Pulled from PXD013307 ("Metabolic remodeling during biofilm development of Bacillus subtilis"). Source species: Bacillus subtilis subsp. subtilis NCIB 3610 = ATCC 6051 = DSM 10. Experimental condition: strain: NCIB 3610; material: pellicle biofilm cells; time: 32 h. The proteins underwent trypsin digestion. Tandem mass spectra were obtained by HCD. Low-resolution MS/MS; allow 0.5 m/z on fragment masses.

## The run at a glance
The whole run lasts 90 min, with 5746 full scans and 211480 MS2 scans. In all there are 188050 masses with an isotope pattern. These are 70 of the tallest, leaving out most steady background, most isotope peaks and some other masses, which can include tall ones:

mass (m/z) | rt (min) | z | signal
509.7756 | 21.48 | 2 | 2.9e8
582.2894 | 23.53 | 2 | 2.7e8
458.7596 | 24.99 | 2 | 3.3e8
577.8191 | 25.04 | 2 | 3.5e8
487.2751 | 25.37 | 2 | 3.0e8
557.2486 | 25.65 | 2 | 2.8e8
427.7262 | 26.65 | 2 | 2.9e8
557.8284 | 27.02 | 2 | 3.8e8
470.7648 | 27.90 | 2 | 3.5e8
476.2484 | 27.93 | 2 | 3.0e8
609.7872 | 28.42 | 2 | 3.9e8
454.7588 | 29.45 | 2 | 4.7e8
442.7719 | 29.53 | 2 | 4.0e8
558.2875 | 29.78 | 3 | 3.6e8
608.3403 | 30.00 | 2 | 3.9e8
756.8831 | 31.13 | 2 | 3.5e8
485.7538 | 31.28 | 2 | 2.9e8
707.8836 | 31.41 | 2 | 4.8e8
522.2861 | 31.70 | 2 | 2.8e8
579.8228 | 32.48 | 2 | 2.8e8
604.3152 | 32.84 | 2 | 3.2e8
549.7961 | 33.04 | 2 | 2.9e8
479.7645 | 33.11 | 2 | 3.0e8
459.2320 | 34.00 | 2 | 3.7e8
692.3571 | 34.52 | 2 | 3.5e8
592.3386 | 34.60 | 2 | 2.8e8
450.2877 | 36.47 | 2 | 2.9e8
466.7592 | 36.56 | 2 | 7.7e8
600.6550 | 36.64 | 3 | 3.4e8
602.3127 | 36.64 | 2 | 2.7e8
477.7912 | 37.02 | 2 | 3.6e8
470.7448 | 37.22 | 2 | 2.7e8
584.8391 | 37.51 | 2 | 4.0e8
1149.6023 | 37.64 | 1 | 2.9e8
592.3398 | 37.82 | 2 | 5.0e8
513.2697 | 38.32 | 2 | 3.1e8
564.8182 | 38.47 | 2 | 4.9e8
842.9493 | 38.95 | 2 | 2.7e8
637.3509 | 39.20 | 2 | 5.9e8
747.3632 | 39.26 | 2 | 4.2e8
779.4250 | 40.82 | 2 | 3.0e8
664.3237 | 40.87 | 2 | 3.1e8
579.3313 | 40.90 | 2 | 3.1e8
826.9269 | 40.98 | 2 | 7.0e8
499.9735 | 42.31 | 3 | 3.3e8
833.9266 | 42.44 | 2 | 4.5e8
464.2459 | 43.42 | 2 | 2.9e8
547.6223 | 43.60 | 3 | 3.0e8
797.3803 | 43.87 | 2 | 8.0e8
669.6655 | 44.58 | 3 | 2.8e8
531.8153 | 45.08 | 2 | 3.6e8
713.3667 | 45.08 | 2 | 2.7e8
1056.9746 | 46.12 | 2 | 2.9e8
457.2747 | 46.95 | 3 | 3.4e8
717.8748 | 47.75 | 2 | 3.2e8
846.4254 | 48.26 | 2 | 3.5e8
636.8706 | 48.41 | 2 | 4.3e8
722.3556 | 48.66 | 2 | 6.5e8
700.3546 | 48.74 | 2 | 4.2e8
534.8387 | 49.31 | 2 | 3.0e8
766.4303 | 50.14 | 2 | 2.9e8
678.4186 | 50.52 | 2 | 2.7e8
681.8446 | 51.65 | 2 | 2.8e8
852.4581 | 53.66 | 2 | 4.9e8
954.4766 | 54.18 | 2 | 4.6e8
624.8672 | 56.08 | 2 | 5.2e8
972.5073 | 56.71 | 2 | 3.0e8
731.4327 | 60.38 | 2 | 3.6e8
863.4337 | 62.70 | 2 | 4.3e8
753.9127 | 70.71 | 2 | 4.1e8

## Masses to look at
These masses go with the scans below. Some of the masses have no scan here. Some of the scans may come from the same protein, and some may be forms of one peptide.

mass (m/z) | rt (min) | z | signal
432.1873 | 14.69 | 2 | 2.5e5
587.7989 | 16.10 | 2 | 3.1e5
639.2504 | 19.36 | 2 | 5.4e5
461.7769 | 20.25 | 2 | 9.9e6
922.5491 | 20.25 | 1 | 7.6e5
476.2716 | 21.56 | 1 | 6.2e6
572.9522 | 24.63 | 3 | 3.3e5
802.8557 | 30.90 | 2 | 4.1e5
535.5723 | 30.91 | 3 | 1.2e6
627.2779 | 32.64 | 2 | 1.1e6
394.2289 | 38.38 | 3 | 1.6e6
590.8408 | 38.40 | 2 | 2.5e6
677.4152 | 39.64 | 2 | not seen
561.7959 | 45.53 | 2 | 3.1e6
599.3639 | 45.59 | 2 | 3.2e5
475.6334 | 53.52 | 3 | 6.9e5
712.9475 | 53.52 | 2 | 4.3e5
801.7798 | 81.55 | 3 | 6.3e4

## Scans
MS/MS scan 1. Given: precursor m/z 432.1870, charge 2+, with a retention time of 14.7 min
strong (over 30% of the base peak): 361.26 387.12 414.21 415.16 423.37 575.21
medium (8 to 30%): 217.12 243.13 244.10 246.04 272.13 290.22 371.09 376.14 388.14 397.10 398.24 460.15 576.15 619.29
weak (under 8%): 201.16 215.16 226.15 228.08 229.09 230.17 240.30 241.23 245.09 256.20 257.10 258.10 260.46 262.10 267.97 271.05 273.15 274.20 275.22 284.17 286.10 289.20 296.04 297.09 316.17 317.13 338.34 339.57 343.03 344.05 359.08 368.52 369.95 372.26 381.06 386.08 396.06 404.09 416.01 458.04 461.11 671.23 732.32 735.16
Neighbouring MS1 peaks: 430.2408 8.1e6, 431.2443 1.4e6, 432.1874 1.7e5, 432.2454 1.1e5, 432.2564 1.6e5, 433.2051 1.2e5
Marked peaks: 290.22 is y2+ +DR, 361.26 is y3+ +A, 460.15 is y4+ +V, 575.21 is y5+ +D, 735.16 is y6+ +C[Carbamidomethyl], 404.09 is b3+ +QC[Carbamidomethyl]D, 344.05 is y3-NH3+, 271.05 is b2-H2O+, 386.08 is b3-H2O+, 387.12 is b3-NH3+, 671.23 is b6-H2O+, 376.14 is a3+, 272.13 is b2-NH3+ or y2-H2O+, 423.37 is parent-H2O++, 461.11 is y4+ isotope, 576.15 is y5+ isotope
Best hit: QC[Carbamidomethyl]DVADR
Confidence: very high

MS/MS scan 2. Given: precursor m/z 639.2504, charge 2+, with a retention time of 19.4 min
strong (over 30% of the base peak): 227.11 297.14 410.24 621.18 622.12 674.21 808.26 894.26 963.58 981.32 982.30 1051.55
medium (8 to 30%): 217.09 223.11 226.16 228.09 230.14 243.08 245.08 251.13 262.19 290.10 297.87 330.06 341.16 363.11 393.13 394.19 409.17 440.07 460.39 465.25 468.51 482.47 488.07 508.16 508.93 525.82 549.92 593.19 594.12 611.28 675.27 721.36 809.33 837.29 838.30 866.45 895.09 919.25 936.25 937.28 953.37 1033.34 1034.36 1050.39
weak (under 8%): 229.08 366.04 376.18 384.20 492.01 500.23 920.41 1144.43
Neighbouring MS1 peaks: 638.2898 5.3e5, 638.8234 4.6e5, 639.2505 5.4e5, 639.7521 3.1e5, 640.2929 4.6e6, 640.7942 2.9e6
Marked peaks: 297.14 is y2+ +YD, 384.20 is y3+ +S, 1033.34 is y9+, 245.08 is b2+ +DE, 488.07 is b4+ +SR, 674.21 is b6+ +GE, 837.29 is b7+ +Y, 894.26 is b8+ +G, 981.32 is b9+ +S, 366.04 is y3-H2O+, 217.09 is a2+, 953.37 is a9+, 675.27 is b6+ isotope, 838.30 is b7+ isotope, 895.09 is b8+ isotope, 982.30 is b9+ isotope
Best hit: DESRGEYGSYD
Confidence: very high

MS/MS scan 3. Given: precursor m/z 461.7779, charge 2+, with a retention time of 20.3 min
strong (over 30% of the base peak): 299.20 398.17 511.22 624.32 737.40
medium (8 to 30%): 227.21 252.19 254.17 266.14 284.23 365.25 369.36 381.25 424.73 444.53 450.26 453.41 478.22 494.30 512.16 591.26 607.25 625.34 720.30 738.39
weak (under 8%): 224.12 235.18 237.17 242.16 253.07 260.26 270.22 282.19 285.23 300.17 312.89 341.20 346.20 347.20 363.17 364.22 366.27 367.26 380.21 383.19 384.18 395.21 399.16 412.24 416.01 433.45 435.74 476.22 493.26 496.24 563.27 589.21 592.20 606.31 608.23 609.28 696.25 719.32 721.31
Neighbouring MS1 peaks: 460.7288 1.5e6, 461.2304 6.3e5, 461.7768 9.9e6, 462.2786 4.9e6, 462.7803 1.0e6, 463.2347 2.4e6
Marked peaks: 284.23 is y2+ +HK, 398.17 is y3+ +N, 511.22 is y4+ +I, 624.32 is y5+ +L, 737.40 is y6+ +I, 369.36 is y6++, 299.20 is b3+ +GQI, 412.24 is b4+ +L, 266.14 is y2-H2O+, 282.19 is b3-NH3+, 395.21 is b4-NH3+, 399.16 is y3+ isotope, 512.16 is y4+ isotope, 625.34 is y5+ isotope, 738.39 is y6+ isotope
Best hit: GQILINHK
Confidence: very high

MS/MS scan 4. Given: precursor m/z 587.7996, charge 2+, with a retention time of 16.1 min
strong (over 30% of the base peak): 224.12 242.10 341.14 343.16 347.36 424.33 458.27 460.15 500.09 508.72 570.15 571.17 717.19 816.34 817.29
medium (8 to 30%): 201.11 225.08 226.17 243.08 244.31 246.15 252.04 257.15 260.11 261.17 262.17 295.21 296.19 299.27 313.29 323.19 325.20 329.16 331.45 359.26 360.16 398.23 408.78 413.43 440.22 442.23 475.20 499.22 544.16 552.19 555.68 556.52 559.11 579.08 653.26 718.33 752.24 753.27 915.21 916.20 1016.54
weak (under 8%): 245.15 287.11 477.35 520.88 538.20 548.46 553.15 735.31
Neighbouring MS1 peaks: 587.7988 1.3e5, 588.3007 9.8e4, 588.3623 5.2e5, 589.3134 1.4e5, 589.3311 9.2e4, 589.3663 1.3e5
Marked peaks: 261.17 is y2+ +NK, 398.23 is y3+ +H, 499.22 is y4+ +T, 570.15 is y5+ +A, 717.19 is y6+ +M[Oxidation], 816.34 is y7+ +V, 408.78 is y7++, 1016.54 is y9+ +TV, 508.72 is y9++, 260.11 is b3+ +GTT, 458.27 is b5+ +VV, 242.10 is b3-H2O+, 341.14 is b4-H2O+, 440.22 is b5-H2O+, 359.26 is b4+ or y6++, 571.17 is y5+ isotope, 718.33 is y6+ isotope, 817.29 is y7+ isotope
Best hit: GTTVVM[Oxidation]ATHNK
Confidence: very high

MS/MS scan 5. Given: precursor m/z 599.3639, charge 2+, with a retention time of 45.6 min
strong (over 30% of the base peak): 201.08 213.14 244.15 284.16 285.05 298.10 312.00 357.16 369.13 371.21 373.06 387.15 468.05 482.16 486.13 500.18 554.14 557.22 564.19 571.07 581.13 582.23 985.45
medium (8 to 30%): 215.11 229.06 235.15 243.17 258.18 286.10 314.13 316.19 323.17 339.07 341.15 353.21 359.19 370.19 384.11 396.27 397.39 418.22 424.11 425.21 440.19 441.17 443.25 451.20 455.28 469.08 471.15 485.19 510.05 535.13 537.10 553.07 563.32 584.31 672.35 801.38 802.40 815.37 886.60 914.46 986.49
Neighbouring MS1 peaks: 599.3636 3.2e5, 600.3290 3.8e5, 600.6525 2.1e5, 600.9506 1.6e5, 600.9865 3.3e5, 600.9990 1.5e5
Marked peaks: 387.15 is y3+ +IVR, 500.18 is y4+ +I, 557.22 is y5+ +G, 672.35 is y6+ +D, 801.38 is y7+ +E, 914.46 is y8+ +I, 985.45 is y9+ +A, 213.14 is b2+ +VI, 284.16 is b3+ +A, 397.39 is b4+ +I, 482.16 is y4-H2O+, 369.13 is y3-H2O+ or a4+, 986.49 is y9+ isotope
Best hit: VIAIEDGIIVR
Confidence: very high

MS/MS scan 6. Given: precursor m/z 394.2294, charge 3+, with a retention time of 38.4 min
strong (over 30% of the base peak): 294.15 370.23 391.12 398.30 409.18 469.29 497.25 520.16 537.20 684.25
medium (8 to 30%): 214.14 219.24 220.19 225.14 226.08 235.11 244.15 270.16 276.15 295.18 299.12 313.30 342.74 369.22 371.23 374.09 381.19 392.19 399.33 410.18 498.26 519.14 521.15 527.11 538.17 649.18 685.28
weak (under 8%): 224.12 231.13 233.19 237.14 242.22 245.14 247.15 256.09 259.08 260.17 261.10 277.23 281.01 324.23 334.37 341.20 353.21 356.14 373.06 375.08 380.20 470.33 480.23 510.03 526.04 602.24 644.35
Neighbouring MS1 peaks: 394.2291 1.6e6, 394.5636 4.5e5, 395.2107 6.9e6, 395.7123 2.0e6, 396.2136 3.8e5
Marked peaks: 294.15 is y2+ +FK, 409.18 is y3+ +D, 537.20 is y4+ +Q, 684.25 is y5+ +F, 342.74 is y5++, 242.22 is b2+ +KI, 299.12 is b3+ +G, 398.30 is b4+ +V, 497.25 is b5+ +V, 644.35 is b6+ +F, 276.15 is y2-H2O+, 520.16 is y4-NH3+, 224.12 is b2-H2O+, 225.14 is b2-NH3+, 380.20 is b4-H2O+, 381.19 is b4-NH3+, 214.14 is a2+, 399.33 is b4+ isotope, 410.18 is y3+ isotope, 498.26 is b5+ isotope, 521.15 is y4-NH3+ isotope, 538.17 is y4+ isotope, 685.28 is y5+ isotope
Best hit: KIGVVFQDFK
Confidence: very high

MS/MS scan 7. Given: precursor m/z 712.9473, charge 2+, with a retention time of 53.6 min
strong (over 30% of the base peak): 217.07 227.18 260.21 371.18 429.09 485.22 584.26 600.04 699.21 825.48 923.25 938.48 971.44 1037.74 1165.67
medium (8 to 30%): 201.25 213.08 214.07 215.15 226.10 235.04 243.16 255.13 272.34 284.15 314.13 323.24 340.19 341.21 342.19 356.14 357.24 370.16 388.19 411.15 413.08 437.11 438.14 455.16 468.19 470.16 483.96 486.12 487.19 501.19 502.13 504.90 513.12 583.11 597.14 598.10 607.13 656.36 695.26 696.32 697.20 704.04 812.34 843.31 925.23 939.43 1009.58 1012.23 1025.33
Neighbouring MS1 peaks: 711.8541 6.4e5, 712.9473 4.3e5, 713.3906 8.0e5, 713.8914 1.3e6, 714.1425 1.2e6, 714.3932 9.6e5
Marked peaks: 260.21 is y2+ +LK, 388.19 is y3+ +Q, 487.19 is y4+ +V, 597.14 is b5+, 825.48 is b7+ +LD, 938.48 is b8+ +L, 1037.74 is b9+ +V, 1165.67 is b10+ +Q, 243.16 is y2-NH3+, 370.16 is y3-H2O+, 704.04 is parent-H2O++, 939.43 is b8+ isotope
Best hit: RVLEVLDLVQLK
Confidence: very high

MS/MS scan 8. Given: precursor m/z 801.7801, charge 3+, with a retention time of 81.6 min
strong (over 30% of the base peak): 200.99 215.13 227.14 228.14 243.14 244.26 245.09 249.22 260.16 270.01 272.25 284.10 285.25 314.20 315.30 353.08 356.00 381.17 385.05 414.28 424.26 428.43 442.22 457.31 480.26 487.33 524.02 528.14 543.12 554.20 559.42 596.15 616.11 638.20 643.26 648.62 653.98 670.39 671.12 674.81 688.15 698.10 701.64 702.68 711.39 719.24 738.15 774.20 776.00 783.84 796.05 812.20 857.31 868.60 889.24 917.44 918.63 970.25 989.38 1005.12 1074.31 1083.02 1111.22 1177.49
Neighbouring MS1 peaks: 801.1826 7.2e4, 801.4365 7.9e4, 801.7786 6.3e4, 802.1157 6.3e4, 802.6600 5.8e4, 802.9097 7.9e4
Marked peaks: 260.16 is y2+ +IK, 543.12 is y5+ +PSV, 857.31 is y8+ +GEQ, 215.13 is b2+ +LT, 314.20 is b3+ +V, 774.20 is b14++, 796.05 is parent-H2O+++
Best hit: LTVFENVAFALEVIGEQPSVIK
Confidence: moderate

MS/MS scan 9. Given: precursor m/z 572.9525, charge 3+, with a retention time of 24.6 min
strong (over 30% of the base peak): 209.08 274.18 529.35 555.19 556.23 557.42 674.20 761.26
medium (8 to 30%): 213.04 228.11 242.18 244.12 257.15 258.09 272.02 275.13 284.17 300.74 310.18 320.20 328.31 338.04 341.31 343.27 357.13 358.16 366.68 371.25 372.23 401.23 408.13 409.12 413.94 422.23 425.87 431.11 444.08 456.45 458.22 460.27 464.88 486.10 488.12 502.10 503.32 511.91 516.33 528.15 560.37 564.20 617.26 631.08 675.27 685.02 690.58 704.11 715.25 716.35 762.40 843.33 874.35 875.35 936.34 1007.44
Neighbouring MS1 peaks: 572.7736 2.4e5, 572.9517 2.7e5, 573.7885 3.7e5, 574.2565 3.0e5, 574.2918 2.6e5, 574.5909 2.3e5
Marked peaks: 431.11 is y3+ +QQR, 617.26 is y5+ +GE, 674.20 is y6+ +G, 761.26 is y7+ +S, 874.35 is y8+ +L, 228.11 is b2+ +AR, 300.74 is b5++ +QFP, 715.25 is b6+ +D, 843.33 is b7+ +Q, 422.23 is b7++, 675.27 is y6+ isotope, 716.35 is b6+ isotope, 762.40 is y7+ isotope, 875.35 is y8+ isotope
Best hit: ARQFPDQLSGGEQQR
Confidence: very high

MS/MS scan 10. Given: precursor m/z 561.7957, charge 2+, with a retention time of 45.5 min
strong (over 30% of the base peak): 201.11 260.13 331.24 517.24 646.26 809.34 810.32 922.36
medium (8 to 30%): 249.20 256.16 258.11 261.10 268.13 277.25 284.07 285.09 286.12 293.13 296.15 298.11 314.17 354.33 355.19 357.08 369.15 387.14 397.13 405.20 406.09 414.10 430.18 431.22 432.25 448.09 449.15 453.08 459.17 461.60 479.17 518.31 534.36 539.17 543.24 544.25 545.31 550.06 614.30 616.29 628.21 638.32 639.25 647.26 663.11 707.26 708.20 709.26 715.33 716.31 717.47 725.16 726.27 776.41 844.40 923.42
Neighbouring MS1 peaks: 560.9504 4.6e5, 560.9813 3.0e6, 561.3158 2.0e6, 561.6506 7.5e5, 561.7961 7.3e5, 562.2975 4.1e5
Marked peaks: 260.13 is y2+ +LK, 331.24 is y3+ +A, 517.24 is y4+ +W, 646.26 is y5+ +E, 809.34 is y6+ +Y, 405.20 is y6++, 922.36 is y7+ +L, 201.11 is b2+ +EA, 296.15 is b3-H2O+, 459.17 is b4-H2O+, 314.17 is b3+ or y3-NH3+, 518.31 is y4+ isotope, 647.26 is y5+ isotope, 810.32 is y6+ isotope, 923.42 is y7+ isotope
Best hit: EALYEWALK
Confidence: very high

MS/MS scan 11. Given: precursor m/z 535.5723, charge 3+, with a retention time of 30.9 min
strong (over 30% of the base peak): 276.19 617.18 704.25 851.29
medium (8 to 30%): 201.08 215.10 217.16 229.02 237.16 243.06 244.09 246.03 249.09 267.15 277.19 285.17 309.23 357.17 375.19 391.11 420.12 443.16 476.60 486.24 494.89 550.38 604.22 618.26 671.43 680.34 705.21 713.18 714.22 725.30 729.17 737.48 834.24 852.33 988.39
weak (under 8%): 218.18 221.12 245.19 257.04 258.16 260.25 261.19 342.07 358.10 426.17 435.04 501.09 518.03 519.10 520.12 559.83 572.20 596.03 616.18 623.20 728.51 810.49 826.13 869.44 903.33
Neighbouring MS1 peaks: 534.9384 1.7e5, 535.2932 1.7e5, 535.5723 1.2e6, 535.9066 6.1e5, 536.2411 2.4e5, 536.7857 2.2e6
Marked peaks: 276.19 is y2+ +TR, 391.11 is y3+ +D, 704.25 is y6+ +SPE, 851.29 is y7+ +F, 426.17 is y7++, 680.34 is y11++, 737.48 is y12++ +N, 246.03 is b2+ +MN, 375.19 is b3+ +E, 550.38 is y9-H2O++, 671.43 is y11-H2O++, 229.02 is b2-NH3+, 309.23 is y5++ or b5++, 494.89 is y8++ or b8++, 617.18 is b5+ or y5+, 988.39 is y8+ or b8+, 705.21 is y6+ isotope, 852.33 is y7+ isotope
Best hit: MNELEHFSPEDTR
Confidence: very high

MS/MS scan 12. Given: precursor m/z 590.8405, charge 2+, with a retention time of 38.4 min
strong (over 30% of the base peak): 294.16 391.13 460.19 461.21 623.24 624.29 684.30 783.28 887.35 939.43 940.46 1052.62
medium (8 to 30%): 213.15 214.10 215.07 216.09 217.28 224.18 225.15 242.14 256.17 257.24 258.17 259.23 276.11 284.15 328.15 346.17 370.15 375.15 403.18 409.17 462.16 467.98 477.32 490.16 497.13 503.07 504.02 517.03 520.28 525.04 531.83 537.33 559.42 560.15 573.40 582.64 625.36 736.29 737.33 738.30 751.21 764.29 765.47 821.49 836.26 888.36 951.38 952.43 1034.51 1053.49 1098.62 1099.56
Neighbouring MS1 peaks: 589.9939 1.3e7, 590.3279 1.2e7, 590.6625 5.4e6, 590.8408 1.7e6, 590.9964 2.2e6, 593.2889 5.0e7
Same neutral mass as scan 6, in a different charge state and at about the same time. Shared peaks include scan 6's b2+, b5+, y2+, y3+, y4+ and y5+.
Marked peaks: 294.16 is y2+ +FK, 409.17 is y3+ +D, 537.33 is y4+ +Q, 684.30 is y5+ +F, 783.28 is y6+ +V, 939.43 is y8+ +GV, 1052.62 is y9+ +I, 242.14 is b2+ +KI, 497.13 is b5+ +GVV, 887.35 is b8+ +FQD, 1034.51 is b9+ +F, 276.11 is y2-H2O+, 520.28 is y4-NH3+, 224.18 is b2-H2O+, 225.15 is b2-NH3+, 214.10 is a2+, 370.15 is a4+, 888.36 is b8+ isotope, 940.46 is y8+ isotope, 1053.49 is y9+ isotope
Best hit: KIGVVFQDFK
Confidence: very high

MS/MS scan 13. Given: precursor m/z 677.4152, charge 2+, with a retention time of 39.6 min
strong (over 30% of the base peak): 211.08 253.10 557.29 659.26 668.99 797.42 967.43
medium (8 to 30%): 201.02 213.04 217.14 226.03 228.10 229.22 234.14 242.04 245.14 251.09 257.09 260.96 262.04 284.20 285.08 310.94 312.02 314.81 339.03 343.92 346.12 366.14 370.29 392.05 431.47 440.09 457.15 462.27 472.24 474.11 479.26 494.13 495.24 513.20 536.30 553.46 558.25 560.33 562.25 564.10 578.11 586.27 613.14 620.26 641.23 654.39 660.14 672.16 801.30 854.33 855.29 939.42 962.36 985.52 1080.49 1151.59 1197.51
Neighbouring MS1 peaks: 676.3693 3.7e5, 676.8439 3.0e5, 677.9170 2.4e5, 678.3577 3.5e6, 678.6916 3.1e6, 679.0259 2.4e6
Relative to scan 5, the neutral mass is about 156.10 Da heavier. Shared peaks include scan 5's y5+, y6+, y7+ and y9+. Moved by the same mass: that scan's b3+ to 440.09 (b4+ here), b4+ to 553.46 (b5+ here).
Marked peaks: 557.29 is y5+, 672.16 is y6+ +D, 801.30 is y7+ +E, 985.52 is y9+ +AI, 1197.51 is y11+ +VI, 440.09 is b4+, 553.46 is b5+ +I, 797.42 is b7+ +ED, 854.33 is b8+ +G, 967.43 is b9+ +I, 1080.49 is b10+ +I, 257.09 is y2-NH3+, 536.30 is b5-NH3+, 228.10 is a2+, 558.25 is y5+ isotope, 855.29 is b8+ isotope
Best hit: RVIAIEDGIIVR
Confidence: very high

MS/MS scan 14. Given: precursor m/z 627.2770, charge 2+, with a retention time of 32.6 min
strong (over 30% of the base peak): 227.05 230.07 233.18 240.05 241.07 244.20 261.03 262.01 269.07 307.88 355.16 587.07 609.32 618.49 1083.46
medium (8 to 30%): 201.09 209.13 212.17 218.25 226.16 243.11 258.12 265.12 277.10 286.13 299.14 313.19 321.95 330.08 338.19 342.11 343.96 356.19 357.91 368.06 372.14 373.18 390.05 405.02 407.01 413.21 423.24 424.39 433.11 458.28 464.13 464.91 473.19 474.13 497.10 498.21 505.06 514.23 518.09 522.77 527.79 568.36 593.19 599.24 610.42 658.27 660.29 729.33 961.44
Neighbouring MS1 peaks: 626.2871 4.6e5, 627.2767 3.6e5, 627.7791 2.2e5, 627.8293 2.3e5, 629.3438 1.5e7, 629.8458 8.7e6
Marked peaks: nothing assigned
Best hit: not identified

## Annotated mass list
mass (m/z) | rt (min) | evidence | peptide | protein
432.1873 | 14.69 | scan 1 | QC[Carbamidomethyl]DVADR | dltE
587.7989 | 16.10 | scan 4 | GTTVVM[Oxidation]ATHNK | ftsE
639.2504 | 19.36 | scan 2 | DESRGEYGSYD | ftsE
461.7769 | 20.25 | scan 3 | GQILINHK | ftsE
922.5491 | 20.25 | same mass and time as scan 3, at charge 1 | GQILINHK | ftsE
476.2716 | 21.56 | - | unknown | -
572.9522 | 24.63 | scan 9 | ARQFPDQLSGGEQQR | ftsE
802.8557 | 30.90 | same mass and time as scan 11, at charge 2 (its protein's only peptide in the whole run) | MNELEHFSPEDTR | ymaG (rests on one peptide)
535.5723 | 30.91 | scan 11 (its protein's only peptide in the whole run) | MNELEHFSPEDTR | ymaG (rests on one peptide)
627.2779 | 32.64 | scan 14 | unknown | -
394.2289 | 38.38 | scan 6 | KIGVVFQDFK | ftsE
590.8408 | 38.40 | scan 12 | KIGVVFQDFK | ftsE
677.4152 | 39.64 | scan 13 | RVIAIEDGIIVR | ftsE
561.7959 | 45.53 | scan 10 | EALYEWALK | dltE
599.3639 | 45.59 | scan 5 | VIAIEDGIIVR | ftsE
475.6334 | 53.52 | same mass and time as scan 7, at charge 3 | RVLEVLDLVQLK | ftsE
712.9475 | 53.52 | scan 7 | RVLEVLDLVQLK | ftsE
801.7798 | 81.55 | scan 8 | LTVFENVAFALEVIGEQPSVIK (uncertain) | ftsE, if the peptide is right

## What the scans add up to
- Scans 1 and 10: 2 peptides of Uncharacterized oxidoreductase DltE (dltE, P39577). These scans cover residues 56-62 and 66-74 of its 252 residues.
- Scans 2, 3, 4, 5, 6, 7, 9, 12 and 13: 8 peptides of Cell division ATP-binding protein FtsE (ftsE, O34814). These scans cover residues 57-64, 80-89, 117-128, 131-145, 187-197 and 206-228 of its 228 residues. Scan 8 may belong here too.